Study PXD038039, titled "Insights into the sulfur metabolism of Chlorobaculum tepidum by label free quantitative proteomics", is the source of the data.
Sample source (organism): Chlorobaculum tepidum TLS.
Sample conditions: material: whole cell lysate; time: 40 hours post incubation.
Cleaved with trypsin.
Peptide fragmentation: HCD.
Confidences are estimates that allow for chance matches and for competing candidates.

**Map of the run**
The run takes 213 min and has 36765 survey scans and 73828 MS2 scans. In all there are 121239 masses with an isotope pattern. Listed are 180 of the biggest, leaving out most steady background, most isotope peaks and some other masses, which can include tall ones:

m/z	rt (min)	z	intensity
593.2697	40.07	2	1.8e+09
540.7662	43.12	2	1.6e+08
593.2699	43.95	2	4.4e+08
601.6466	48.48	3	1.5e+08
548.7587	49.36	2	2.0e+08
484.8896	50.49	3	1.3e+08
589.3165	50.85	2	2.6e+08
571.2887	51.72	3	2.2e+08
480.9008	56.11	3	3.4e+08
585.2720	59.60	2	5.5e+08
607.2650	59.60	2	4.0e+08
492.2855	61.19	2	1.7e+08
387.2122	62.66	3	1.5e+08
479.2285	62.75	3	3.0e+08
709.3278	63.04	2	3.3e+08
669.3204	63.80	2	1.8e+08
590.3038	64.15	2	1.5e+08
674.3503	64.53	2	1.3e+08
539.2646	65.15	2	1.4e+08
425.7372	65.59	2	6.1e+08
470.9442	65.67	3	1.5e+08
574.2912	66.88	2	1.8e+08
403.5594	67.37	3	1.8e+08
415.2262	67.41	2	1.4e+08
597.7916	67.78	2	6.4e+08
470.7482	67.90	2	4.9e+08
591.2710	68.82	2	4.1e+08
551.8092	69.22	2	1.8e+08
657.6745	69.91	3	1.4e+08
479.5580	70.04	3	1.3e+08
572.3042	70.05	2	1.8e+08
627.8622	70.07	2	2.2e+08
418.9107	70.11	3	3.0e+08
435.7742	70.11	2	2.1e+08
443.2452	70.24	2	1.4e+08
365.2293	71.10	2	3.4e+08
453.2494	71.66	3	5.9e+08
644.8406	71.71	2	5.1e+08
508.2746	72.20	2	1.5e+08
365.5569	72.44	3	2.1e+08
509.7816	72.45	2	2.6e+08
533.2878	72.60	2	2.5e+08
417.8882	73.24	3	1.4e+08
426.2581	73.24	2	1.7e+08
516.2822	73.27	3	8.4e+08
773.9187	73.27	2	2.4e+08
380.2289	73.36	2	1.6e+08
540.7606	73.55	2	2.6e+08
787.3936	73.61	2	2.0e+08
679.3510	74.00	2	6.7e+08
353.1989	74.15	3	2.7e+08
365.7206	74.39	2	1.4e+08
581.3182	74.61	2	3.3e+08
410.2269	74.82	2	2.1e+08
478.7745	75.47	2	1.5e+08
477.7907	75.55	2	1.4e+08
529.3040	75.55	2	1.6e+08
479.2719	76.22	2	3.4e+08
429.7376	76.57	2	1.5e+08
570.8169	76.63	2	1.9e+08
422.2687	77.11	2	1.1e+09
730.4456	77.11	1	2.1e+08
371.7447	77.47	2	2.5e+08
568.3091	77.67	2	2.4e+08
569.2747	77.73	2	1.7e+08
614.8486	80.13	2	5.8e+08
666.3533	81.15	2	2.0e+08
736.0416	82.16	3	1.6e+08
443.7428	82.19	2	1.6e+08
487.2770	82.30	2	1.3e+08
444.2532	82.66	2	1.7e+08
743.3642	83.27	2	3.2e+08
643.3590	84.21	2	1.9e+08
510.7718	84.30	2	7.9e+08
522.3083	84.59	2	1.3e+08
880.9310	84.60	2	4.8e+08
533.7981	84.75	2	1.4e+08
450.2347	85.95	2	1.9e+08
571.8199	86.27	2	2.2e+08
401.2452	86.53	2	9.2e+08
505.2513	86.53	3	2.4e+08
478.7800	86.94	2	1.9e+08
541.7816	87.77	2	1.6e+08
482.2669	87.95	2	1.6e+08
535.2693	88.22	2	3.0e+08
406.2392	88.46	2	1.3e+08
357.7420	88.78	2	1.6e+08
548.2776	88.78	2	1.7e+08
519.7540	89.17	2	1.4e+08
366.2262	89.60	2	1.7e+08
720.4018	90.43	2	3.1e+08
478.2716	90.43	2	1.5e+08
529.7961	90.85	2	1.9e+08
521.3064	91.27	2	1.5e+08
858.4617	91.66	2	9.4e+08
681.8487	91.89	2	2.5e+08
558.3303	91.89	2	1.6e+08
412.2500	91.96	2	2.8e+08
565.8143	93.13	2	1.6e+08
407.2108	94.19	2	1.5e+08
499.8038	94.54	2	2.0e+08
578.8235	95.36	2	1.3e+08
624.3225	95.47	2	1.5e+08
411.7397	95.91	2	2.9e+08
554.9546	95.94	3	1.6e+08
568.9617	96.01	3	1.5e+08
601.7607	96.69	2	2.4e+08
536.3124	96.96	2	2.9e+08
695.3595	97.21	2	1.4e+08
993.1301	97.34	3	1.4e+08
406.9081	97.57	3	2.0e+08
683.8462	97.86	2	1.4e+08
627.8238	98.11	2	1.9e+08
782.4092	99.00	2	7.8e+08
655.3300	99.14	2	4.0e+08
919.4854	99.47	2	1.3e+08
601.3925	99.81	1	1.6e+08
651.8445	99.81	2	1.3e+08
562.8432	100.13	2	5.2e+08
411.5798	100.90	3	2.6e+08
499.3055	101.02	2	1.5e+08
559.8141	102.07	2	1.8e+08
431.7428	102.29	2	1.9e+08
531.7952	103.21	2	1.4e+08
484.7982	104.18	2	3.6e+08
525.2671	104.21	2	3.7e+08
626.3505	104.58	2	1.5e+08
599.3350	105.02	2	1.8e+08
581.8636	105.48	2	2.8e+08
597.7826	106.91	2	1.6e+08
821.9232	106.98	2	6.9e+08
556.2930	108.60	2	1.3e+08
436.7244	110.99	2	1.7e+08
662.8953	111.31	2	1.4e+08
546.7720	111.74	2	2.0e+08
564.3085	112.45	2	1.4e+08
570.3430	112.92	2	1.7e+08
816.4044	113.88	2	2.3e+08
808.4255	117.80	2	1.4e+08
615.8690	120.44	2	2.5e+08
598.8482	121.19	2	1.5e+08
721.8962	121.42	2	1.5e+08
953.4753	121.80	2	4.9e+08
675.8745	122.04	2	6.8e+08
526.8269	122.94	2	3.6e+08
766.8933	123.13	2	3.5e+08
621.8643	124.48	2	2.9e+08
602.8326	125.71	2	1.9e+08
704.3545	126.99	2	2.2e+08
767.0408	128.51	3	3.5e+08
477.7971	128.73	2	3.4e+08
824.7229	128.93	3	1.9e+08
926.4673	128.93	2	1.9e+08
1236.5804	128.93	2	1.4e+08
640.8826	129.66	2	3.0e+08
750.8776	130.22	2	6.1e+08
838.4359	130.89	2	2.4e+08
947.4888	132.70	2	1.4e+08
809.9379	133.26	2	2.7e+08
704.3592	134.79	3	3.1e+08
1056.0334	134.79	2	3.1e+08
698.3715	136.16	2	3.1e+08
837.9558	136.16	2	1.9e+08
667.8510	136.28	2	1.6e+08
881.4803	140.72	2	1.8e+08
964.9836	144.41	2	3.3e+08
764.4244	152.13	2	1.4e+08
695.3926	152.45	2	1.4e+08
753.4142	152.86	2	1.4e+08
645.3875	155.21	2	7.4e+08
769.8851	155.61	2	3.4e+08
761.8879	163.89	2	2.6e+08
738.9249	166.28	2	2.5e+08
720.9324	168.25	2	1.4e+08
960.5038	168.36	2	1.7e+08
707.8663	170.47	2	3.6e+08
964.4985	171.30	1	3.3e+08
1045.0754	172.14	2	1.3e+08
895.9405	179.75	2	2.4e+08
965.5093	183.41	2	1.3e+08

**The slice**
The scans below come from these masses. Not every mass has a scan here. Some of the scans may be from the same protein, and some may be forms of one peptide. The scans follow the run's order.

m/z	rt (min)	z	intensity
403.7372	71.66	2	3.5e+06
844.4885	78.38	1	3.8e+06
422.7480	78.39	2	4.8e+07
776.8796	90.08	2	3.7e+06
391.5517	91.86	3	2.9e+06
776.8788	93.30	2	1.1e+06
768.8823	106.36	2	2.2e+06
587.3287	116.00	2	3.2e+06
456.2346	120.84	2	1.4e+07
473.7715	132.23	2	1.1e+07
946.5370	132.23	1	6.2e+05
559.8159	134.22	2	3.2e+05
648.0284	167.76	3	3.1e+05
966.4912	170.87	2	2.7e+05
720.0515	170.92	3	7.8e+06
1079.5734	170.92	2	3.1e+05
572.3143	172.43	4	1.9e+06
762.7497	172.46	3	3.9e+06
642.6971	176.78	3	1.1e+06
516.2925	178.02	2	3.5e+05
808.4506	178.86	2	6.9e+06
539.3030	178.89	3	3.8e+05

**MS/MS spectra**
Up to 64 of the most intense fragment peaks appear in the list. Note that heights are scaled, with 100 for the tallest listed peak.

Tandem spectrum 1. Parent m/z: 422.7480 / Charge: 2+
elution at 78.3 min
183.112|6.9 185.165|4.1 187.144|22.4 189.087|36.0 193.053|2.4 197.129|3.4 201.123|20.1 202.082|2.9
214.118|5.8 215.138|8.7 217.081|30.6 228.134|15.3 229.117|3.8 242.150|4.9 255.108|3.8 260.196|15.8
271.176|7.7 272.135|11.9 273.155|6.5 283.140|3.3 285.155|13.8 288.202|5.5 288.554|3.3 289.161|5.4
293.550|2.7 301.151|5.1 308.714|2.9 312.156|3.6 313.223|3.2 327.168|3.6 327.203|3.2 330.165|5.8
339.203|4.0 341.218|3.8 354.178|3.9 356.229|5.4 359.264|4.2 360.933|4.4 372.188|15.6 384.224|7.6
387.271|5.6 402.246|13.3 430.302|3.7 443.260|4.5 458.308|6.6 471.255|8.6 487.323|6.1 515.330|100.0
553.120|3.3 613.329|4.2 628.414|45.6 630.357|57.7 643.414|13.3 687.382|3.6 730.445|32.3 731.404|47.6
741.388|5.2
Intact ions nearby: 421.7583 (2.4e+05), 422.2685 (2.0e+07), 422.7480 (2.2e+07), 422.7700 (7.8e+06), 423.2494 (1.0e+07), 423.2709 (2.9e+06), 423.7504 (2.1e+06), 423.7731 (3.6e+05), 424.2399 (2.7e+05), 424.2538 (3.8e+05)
Best match: SELGAVIR
Certainty: 90%
Alternative assignments: ITDLLNR - 5%
Different peptides fit this precursor.
Source protein: Phenylalanine--tRNA ligase beta subunit (pheT, Q8KEF9)
Peak assignments for the first candidate: 189.087 is a2 | 217.081 is b2 | 228.134 is int GAV | 242.150 is int LGA | 271.176 is y2-NH3 | 288.202 is y2 | 312.156 is b3-H2O | 330.165 is b3 | 341.218 is int LGAV | 387.271 is y3 | 458.308 is y4 | 515.330 is y5 | 628.414 is y6
Looks chimeric with: LSGGVAVLK, 2+, precursor 422.27. Ions: 201.123 is b2 | 260.196 is y2 | 359.264 is y3 | 430.302 is y4 | 643.414 is y7 | 730.445 is y8

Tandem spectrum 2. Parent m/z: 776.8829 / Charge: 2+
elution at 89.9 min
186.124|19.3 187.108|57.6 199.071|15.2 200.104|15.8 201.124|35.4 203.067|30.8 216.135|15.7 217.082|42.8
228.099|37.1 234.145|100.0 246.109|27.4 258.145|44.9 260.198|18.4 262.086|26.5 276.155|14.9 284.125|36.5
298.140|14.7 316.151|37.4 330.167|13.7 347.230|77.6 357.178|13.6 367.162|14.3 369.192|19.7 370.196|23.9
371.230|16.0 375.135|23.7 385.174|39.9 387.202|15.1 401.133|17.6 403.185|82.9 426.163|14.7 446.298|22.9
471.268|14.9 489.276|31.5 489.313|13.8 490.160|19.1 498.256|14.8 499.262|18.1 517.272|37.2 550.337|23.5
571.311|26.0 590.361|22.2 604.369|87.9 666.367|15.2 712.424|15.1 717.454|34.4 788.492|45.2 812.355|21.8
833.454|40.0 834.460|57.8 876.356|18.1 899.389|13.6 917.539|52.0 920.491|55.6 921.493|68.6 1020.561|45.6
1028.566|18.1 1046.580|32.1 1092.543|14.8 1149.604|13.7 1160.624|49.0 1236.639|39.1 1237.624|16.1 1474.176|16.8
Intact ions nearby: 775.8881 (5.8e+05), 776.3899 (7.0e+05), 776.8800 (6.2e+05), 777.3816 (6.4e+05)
Best match: SGTM[Oxidation]NEEAISAVISK
Certainty: 99%
Source protein: Phenylalanine--tRNA ligase beta subunit (pheT, Q8KEF9)
Peak assignments: 216.135 is y2-H2O | 228.099 is b3-H2O | 234.145 is y2 | 246.109 is b3 | 258.145 is int SAV | 347.230 is y3 | 371.230 is int ISAV | 375.135 is b4-H2O | 446.298 is y4 | 490.160 is b5-NH3 | 604.369 is y6 | 717.454 is y7 | 788.492 is y8 | 917.539 is y9 | 1028.566 is y10-H2O | 1046.580 is y10 | 1160.624 is y11
Looks chimeric with: SDLSEVSPADFAGKK, 2+, precursor 775.89. Ions: 203.067 is b2 | 316.151 is b3 | 403.185 is b4 | 550.337 is y5 | 833.454 is y8 | 920.491 is y9

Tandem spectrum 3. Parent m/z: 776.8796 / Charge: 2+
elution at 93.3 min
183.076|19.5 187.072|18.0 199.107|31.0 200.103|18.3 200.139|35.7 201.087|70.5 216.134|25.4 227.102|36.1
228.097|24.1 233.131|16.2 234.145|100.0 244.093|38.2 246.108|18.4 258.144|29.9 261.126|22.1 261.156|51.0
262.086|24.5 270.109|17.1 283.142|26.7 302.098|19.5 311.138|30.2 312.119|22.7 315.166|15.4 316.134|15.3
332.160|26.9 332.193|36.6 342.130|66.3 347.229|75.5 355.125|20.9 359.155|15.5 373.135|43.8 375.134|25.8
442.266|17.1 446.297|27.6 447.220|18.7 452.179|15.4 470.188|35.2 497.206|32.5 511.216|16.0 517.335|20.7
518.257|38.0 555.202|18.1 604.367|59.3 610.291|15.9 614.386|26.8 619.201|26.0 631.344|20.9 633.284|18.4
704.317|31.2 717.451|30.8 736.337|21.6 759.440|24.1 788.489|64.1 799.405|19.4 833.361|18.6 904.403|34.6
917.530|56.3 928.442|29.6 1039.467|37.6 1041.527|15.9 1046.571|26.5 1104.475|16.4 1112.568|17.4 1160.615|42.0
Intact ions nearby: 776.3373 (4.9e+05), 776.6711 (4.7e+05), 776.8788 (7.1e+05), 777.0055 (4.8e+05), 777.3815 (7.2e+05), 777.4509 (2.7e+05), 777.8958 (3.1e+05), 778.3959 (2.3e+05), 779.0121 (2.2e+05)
Same precursor as scan 2, but 3 min later. The peaks in common include that scan's y3, y4, y6, y7, y8, y9, y10 and y11.
Best match: SGTM[Oxidation]NEEAISAVISK
Certainty: 99%
Source protein: Phenylalanine--tRNA ligase beta subunit (pheT, Q8KEF9)
Peak assignments: 216.134 is y2-H2O | 228.097 is b3-H2O | 234.145 is y2 | 246.108 is b3 | 258.144 is int SAV | 347.229 is y3 | 355.125 is int NEE-H2O | 373.135 is int NEE | 375.134 is b4-H2O | 446.297 is y4 | 517.335 is y5 | 604.367 is y6 | 619.201 is b6-NH3 | 717.451 is y7 | 788.489 is y8 | 917.530 is y9 | 1046.571 is y10 | 1160.615 is y11
Looks chimeric with: YSVM[Oxidation]LGSPEDQAEAEADADAKN, 3+, precursor 776.34. Ions: 261.156 is y2 | 332.193 is y3 | 447.220 is y4 | 497.206 is b4 | 518.257 is y5 | 610.291 is b5 | 633.284 is y6 | 704.317 is y7 | 833.361 is y8 | 904.403 is y9 | 1104.475 is y11

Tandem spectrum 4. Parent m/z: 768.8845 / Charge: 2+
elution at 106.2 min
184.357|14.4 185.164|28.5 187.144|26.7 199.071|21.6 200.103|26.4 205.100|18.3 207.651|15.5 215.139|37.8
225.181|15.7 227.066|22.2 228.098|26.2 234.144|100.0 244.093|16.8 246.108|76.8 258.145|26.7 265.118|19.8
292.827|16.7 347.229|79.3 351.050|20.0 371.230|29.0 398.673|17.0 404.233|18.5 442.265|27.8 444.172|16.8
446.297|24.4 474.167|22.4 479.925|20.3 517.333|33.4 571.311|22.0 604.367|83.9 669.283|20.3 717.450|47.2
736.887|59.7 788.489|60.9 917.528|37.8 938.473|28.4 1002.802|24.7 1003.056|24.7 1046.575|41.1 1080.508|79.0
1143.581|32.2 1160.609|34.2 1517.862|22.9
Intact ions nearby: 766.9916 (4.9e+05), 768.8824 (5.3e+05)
Relative to scan 3, the neutral mass is about 15.99 Da lighter. Shared peaks include scan 3's y4, y5, y6, y7, y8, y9, y10 and y11.
Best match: SGTMNEEAISAVISK
Certainty: 99%
Source protein: Phenylalanine--tRNA ligase beta subunit (pheT, Q8KEF9)
Peak assignments: 228.098 is b3-H2O | 234.144 is y2 | 244.093 is int NE | 246.108 is b3 | 258.145 is int SAV | 347.229 is y3 | 371.230 is int ISAV | 444.172 is int NEEA | 446.297 is y4 | 474.167 is b5-NH3 | 517.333 is y5 | 604.367 is y6 | 717.450 is y7 | 788.489 is y8 | 917.528 is y9 | 1046.575 is y10 | 1143.581 is y11-NH3 | 1160.609 is y11

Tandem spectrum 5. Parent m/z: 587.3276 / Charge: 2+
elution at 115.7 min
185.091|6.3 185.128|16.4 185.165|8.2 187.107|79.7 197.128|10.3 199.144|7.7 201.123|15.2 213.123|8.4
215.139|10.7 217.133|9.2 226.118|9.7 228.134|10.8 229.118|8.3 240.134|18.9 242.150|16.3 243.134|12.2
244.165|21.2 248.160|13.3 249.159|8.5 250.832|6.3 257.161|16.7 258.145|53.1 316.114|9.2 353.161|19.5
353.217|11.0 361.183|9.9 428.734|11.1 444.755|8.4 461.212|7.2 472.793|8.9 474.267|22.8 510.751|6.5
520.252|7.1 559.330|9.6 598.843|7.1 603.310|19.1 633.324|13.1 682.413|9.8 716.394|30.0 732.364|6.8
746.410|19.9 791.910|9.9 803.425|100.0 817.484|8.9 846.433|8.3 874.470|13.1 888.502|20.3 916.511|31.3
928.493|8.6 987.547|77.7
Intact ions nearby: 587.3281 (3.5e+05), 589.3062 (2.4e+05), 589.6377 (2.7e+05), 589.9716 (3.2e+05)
Best match: SVALSLELADR
Certainty: 99%
Source protein: Phenylalanine--tRNA ligase beta subunit (pheT, Q8KEF9)
Peak assignments: 185.128 is int AL | 187.107 is b2 | 201.123 is int LS | 215.139 is int LE-CO | 240.134 is b3-H2O | 243.134 is int LE | 258.145 is b3 | 353.217 is b4-H2O | 361.183 is y3 | 474.267 is y4 | 603.310 is y5 | 716.394 is y6 | 803.425 is y7 | 916.511 is y8 | 987.547 is y9

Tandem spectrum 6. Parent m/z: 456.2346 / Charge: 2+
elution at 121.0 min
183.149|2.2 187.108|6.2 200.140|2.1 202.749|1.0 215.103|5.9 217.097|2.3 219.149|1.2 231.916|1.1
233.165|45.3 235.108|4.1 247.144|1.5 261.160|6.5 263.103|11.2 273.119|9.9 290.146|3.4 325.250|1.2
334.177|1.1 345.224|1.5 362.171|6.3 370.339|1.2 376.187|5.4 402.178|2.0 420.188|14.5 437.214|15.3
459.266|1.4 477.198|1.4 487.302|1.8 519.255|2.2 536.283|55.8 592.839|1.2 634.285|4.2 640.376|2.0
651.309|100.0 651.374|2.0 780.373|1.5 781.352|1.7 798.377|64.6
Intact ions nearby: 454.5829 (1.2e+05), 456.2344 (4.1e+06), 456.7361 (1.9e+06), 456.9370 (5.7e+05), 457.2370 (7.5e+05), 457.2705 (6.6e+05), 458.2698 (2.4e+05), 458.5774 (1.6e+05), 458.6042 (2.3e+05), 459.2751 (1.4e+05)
Best match: IFDVFDR
Certainty: 99%
Source protein: Phenylalanine--tRNA ligase beta subunit (pheT, Q8KEF9)
Peak assignments: 187.108 is int DV-CO | 215.103 is int DV | 219.149 is int VF-CO | 233.165 is a2 | 235.108 is int FD-CO | 247.144 is int VF | 261.160 is b2 | 263.103 is int FD | 273.119 is y2-NH3 | 290.146 is y2 | 362.171 is int FDV | 376.187 is b3 | 420.188 is y3-NH3 | 437.214 is y3 | 477.198 is int DVFD | 519.255 is y4-NH3 | 536.283 is y4 | 634.285 is y5-NH3 | 651.309 is y5 | 780.373 is y6-H2O | 781.352 is y6-NH3 | 798.377 is y6

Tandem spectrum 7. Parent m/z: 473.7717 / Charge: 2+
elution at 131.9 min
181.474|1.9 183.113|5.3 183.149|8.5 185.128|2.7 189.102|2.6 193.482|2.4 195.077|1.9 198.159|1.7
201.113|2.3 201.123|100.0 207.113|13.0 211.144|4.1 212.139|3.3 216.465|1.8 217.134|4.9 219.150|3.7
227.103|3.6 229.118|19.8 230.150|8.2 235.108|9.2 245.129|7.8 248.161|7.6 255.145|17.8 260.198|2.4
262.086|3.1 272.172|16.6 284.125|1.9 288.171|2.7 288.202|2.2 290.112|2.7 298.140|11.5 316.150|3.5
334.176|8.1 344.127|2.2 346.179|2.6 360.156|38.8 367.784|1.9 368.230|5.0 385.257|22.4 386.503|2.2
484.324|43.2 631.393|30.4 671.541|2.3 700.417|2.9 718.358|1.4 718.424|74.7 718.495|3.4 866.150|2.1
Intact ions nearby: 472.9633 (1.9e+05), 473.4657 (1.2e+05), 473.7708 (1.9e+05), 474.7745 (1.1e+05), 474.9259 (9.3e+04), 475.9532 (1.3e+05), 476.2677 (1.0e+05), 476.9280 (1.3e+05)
Best match: DLSFVLPR
Certainty: 99%
Source protein: Phenylalanine--tRNA ligase beta subunit (pheT, Q8KEF9)
Peak assignments: 183.149 is int LP-CO | 201.123 is a2 | 207.113 is int SF-CO | 211.144 is int LP | 229.118 is b2 | 235.108 is int SF | 255.145 is y2-NH3 | 272.172 is y2 | 298.140 is b3-H2O | 316.150 is b3 | 334.176 is int SFV | 368.230 is y3-NH3 | 385.257 is y3 | 484.324 is y4 | 631.393 is y5 | 700.417 is y6-H2O | 718.424 is y6

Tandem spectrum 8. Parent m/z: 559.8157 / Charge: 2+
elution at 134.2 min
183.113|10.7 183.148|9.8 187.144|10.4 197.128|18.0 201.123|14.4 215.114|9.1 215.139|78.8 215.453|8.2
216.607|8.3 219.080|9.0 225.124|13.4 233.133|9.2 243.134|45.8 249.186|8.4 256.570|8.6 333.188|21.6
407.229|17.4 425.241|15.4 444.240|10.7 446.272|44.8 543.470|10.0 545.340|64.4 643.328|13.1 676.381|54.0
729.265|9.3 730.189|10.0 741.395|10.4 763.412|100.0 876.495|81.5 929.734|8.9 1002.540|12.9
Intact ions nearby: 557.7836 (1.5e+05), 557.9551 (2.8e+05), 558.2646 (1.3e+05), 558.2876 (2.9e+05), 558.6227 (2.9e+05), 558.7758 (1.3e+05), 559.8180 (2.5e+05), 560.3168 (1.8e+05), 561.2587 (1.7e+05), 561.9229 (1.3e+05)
Best match: ELLSMVITGR
Certainty: 99%
Source protein: Phenylalanine--tRNA ligase beta subunit (pheT, Q8KEF9)
Peak assignments: 183.113 is int LS-H2O | 201.123 is int LS | 215.114 is y2-NH3 | 215.139 is a2 | 219.080 is int SM | 225.124 is b2-H2O | 243.134 is b2 | 333.188 is y3 | 425.241 is b4-H2O | 446.272 is y4 | 545.340 is y5 | 676.381 is y6 | 763.412 is y7 | 876.495 is y8

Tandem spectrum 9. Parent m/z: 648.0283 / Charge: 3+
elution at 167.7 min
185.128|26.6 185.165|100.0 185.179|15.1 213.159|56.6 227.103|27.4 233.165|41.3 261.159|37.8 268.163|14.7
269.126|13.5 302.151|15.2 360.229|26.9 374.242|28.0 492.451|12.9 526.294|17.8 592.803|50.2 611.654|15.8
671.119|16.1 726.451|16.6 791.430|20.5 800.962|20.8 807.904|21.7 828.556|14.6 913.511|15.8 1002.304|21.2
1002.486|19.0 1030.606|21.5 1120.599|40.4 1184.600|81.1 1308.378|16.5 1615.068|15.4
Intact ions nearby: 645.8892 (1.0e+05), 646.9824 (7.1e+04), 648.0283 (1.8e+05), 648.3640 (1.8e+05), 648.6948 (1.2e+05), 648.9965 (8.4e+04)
Best match: IVFLLATPETM[Oxidation]LAEHLK
Certainty: 90%
Source protein: PTS system, IIA component (CT0235, Q8KFT7)
Peak assignments: 185.165 is a2 | 213.159 is b2 | 360.229 is b3 | 374.242 is int FLL | 526.294 is y4 | 592.803 is y10 2+ | 1120.599 is y10-CH4SO | 1184.600 is y10

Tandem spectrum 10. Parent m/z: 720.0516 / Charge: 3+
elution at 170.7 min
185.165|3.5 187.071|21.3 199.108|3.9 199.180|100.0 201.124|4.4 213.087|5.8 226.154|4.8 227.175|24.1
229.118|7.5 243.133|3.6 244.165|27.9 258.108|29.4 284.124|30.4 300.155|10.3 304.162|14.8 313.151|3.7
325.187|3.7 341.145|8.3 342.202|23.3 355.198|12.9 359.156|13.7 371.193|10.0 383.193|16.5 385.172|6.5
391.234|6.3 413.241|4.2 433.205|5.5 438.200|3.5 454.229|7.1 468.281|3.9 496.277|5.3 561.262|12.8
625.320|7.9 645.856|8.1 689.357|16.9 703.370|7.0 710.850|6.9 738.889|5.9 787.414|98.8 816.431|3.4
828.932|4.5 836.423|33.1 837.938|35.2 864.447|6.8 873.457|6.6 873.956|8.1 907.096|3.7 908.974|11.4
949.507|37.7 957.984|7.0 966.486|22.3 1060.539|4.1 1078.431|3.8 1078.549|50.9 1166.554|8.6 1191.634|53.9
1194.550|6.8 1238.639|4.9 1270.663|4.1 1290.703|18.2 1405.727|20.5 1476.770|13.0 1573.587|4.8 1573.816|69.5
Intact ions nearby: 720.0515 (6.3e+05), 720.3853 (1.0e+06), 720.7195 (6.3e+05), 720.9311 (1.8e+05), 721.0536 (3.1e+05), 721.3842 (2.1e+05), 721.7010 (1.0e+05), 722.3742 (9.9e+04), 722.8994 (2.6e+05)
Best match: LIDAATPADVLELFKQEER
Certainty: 99%
Source protein: PTS system, IIA component (CT0235, Q8KFT7)
Peak assignments: 187.071 is int DA | 199.108 is int TP | 199.180 is a2 | 201.124 is int ID-CO | 227.175 is b2 | 229.118 is int ID | 243.133 is int LE | 258.108 is int QE | 284.124 is int PAD | 300.155 is int IDA | 304.162 is y2 | 342.202 is b3 | 359.156 is int DAAT | 371.193 is int IDAA | 383.193 is int PADV | 385.172 is int TPAD | 413.241 is b4 | 433.205 is y3 | 496.277 is int PADVL | 561.262 is y4 | 625.320 is int PADVLE | 645.856 is y10 2+ | 689.357 is y5 | 703.370 is y11 2+ | 738.889 is y12 2+ | 787.414 is y13 2+ | 828.932 is y14-H2O 2+ | 836.423 is y6 | 837.938 is y14 2+ | 864.447 is y15-H2O 2+ | 873.457 is y15 2+ | 873.956 is y15 2+ 13C | 908.974 is y16 2+ | 949.507 is y7 | 957.984 is y17-NH3 2+ | 966.486 is y17 2+ | 1060.539 is y8-H2O | 1078.549 is y8 | 1191.634 is y9 | 1290.703 is y10 | 1405.727 is y11 | 1476.770 is y12 | 1573.816 is y13

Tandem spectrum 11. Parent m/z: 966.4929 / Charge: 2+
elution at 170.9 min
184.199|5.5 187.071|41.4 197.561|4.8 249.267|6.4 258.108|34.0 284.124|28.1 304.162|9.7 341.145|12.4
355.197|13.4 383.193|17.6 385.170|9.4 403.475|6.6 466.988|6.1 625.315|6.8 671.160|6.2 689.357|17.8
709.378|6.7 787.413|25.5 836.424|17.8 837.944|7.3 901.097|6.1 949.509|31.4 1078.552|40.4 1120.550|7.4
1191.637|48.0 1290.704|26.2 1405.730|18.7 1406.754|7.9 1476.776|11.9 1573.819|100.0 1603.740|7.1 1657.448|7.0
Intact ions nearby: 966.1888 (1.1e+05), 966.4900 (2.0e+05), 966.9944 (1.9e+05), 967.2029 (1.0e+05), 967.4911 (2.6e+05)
Against scan 10, this peptide measures about 226.16 Da lighter. The peaks in common include scan 10's y8, y9, y10, y11, y12, y13, y13 2+ and y14 2+.
Best match: DAATPADVLELFKQEER
Certainty: 99%
Source protein: PTS system, IIA component (CT0235, Q8KFT7)
Peak assignments: 187.071 is b2 | 258.108 is b3 | 284.124 is int PAD | 304.162 is y2 | 341.145 is b4-H2O | 383.193 is int PADV | 385.170 is int TPAD | 625.315 is int PADVLE | 689.357 is y5 | 787.413 is y13 2+ | 836.424 is y6 | 837.944 is y14 2+ | 949.509 is y7 | 1078.552 is y8 | 1191.637 is y9 | 1290.704 is y10 | 1405.730 is y11 | 1476.776 is y12 | 1573.819 is y13

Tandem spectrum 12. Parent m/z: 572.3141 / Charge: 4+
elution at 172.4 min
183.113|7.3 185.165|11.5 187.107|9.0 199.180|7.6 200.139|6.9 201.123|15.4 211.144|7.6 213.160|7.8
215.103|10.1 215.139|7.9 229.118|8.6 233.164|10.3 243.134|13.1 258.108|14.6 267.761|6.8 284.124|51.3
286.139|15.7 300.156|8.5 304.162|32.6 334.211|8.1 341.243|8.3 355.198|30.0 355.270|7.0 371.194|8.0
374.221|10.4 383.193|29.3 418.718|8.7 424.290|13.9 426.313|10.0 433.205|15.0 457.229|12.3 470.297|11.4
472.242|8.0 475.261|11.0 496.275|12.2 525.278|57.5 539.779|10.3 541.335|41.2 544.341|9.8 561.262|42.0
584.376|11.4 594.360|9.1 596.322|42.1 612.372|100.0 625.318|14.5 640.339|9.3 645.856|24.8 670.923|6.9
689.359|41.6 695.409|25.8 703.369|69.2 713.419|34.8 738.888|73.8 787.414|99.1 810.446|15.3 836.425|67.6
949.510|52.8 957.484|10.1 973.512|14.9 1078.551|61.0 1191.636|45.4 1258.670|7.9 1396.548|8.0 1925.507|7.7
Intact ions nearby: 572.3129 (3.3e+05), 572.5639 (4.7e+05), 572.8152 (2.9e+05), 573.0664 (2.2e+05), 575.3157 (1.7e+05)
Relative to scan 10, the neutral mass is about 128.09 Da heavier. The peaks in common include that scan's y6, y7, y8, y9, y10 2+, y11 2+, y12 2+ and y13 2+. Moved by the same mass: that scan's b2 to 355.270 (b3 here), b3 to 470.297 (b4 here), b4 to 541.335 (b5 here).
Best match: KLIDAATPADVLELFKQEER
Certainty: 99%
Source protein: PTS system, IIA component (CT0235, Q8KFT7)
Peak assignments: 185.165 is int VL-CO | 187.107 is int DV-CO | 201.123 is int ID-CO | 213.160 is int VL | 215.103 is int DV | 215.139 is int LE-CO | 229.118 is int ID | 243.134 is int LE | 258.108 is int QE | 284.124 is int PAD | 286.139 is int ADV | 300.156 is int IDA | 304.162 is y2 | 355.270 is b3 | 371.194 is int IDAA | 383.193 is int PADV | 418.718 is y6 2+ | 433.205 is y3 | 457.229 is int DVLE | 470.297 is b4 | 475.261 is y7 2+ | 496.275 is int PADVL | 525.278 is y13 3+ | 539.779 is y8 2+ | 541.335 is b5 | 561.262 is y4 | 584.376 is a6 | 594.360 is b6-H2O | 596.322 is y9 2+ | 612.372 is b6 | 625.318 is int PADVLE | 645.856 is y10 2+ | 689.359 is y5 | 695.409 is b7-H2O | 703.369 is y11 2+ | 713.419 is b7 | 738.888 is y12 2+ | 787.414 is y13 2+ | 836.425 is y6 | 949.510 is y7 | 957.484 is y17-H2O 2+ | 1078.551 is y8 | 1191.636 is y9

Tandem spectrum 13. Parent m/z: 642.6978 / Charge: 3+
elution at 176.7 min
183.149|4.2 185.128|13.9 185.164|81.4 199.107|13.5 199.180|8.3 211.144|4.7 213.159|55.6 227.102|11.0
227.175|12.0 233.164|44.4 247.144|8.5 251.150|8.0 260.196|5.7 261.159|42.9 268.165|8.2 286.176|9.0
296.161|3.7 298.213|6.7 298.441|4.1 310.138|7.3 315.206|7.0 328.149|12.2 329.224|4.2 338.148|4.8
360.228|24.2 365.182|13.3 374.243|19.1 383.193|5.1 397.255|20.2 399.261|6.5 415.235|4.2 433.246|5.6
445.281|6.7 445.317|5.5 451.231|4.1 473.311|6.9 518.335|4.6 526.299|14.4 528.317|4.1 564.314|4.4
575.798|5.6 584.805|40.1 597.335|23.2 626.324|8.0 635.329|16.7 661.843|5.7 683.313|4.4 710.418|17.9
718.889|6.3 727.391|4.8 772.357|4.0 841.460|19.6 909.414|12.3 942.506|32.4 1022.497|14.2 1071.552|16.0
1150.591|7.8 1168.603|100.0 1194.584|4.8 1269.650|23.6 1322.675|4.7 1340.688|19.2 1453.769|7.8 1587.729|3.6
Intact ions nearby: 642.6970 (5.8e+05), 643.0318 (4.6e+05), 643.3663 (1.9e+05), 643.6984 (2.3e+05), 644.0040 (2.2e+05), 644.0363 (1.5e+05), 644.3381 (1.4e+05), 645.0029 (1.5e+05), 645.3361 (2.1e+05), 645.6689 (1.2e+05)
Against scan 9, this peptide measures about 15.99 Da lighter. Shared peaks include scan 9's b2, b3 and y4. Moved by the same mass, divided by the ion's charge: that scan's y10 to 1168.603, y10 2+ to 584.805.
Best match: IVFLLATPETMLAEHLK
Certainty: 99%
Source protein: PTS system, IIA component (CT0235, Q8KFT7)
Peak assignments: 185.128 is int LA | 185.164 is a2 | 199.107 is int TP | 199.180 is int LL-CO | 213.159 is b2 | 227.102 is int PE | 227.175 is int LL | 233.164 is int FL-CO | 247.144 is int VF | 251.150 is int HL | 260.196 is y2 | 261.159 is int FL | 268.165 is int LAT-H2O | 286.176 is int LAT | 298.213 is int LLA | 310.138 is int TPE-H2O | 328.149 is int TPE | 338.148 is int AEH | 360.228 is b3 | 374.243 is int FLL | 397.255 is y3 | 399.261 is int LLAT | 445.281 is int FLLA | 445.317 is a4 | 451.231 is int LAEH | 473.311 is b4 | 526.299 is y4 | 575.798 is y10-H2O 2+ | 584.805 is y10 2+ | 597.335 is y5 | 626.324 is y11-H2O 2+ | 635.329 is y11 2+ | 661.843 is y12-H2O 2+ | 710.418 is y6 | 727.391 is y13 2+ | 841.460 is y7 | 942.506 is y8 | 1071.552 is y9 | 1150.591 is y10-H2O | 1168.603 is y10 | 1269.650 is y11 | 1322.675 is y12-H2O | 1340.688 is y12 | 1453.769 is y13

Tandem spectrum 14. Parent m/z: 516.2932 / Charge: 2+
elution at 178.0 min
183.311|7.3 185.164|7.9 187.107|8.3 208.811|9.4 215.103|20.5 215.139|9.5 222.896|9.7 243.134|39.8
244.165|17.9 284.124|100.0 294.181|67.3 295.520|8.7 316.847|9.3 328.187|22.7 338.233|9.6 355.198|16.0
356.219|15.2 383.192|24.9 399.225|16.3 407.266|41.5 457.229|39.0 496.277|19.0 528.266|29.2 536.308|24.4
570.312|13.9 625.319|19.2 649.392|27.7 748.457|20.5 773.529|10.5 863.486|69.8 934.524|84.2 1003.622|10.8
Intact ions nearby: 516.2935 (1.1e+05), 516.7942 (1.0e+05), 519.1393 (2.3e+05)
Best match: PADVLELFK
Certainty: 99%
Source protein: PTS system, IIA component (CT0235, Q8KFT7)
Peak assignments: 187.107 is int DV-CO | 215.103 is int DV | 215.139 is int LE-CO | 243.134 is int LE | 284.124 is b3 | 294.181 is y2 | 328.187 is int DVL | 355.198 is a4 | 356.219 is int LEL | 383.192 is b4 | 399.225 is int ADVL | 407.266 is y3 | 457.229 is int DVLE | 496.277 is b5 | 536.308 is y4 | 625.319 is b6 | 649.392 is y5 | 748.457 is y6 | 863.486 is y7 | 934.524 is y8

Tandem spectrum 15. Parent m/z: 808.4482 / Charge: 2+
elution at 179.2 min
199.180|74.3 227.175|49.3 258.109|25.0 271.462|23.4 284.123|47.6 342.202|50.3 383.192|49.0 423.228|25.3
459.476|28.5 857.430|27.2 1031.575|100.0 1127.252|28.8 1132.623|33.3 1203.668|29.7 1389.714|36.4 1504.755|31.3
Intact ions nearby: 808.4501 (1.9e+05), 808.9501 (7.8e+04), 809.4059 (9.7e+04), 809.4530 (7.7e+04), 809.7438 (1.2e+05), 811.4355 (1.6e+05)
Compared with scan 10, the neutral mass is about 542.25 Da lighter. The peaks in common include scan 10's b2 and b3. Moved by the same mass: that scan's y13 to 1031.575 (y9 here).
Best match: LIDAATPADVLELFK
Certainty: 90%
Source protein: PTS system, IIA component (CT0235, Q8KFT7)
Peak assignments: 199.180 is a2 | 227.175 is b2 | 258.109 is int DAA | 284.123 is int PAD | 342.202 is b3 | 383.192 is int PADV | 1031.575 is y9 | 1132.623 is y10 | 1203.668 is y11 | 1389.714 is y13

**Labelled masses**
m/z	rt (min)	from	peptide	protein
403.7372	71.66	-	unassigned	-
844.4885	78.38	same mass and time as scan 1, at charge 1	SELGAVIR	pheT
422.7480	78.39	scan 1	SELGAVIR	pheT
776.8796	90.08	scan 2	SGTM[Oxidation]NEEAISAVISK	pheT
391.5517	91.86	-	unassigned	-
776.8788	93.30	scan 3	SGTM[Oxidation]NEEAISAVISK	pheT
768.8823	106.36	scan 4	SGTMNEEAISAVISK	pheT
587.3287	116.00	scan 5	SVALSLELADR	pheT
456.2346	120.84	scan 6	IFDVFDR	pheT
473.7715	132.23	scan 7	DLSFVLPR	pheT
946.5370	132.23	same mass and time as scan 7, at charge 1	DLSFVLPR	pheT
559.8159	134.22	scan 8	ELLSMVITGR	pheT
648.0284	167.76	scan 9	IVFLLATPETM[Oxidation]LAEHLK	PTS system, IIA component (Q8KFT7)
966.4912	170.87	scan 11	DAATPADVLELFKQEER	PTS system, IIA component (Q8KFT7)
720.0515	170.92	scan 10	LIDAATPADVLELFKQEER	PTS system, IIA component (Q8KFT7)
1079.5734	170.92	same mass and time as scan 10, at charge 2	LIDAATPADVLELFKQEER	PTS system, IIA component (Q8KFT7)
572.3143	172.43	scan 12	KLIDAATPADVLELFKQEER	PTS system, IIA component (Q8KFT7)
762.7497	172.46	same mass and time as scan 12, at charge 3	KLIDAATPADVLELFKQEER	PTS system, IIA component (Q8KFT7)
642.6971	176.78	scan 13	IVFLLATPETMLAEHLK	PTS system, IIA component (Q8KFT7)
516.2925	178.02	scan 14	PADVLELFK	PTS system, IIA component (Q8KFT7)
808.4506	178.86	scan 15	LIDAATPADVLELFK	PTS system, IIA component (Q8KFT7)
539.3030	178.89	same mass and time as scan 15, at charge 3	LIDAATPADVLELFK	PTS system, IIA component (Q8KFT7)

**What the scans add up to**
- Scans 1, 2, 3, 4, 5, 6, 7 and 8: 6 peptides of Phenylalanine--tRNA ligase beta subunit (pheT, Q8KEF9). These scans cover residues 599-608, 722-729, 752-758, 769-794 and 801-808 of its 810 residues.
- Scans 9, 10, 11, 12, 13, 14 and 15: 6 peptides of PTS system, IIA component (CT0235, Q8KFT7). These scans cover residues 110-126 and 143-162 of its 167 residues.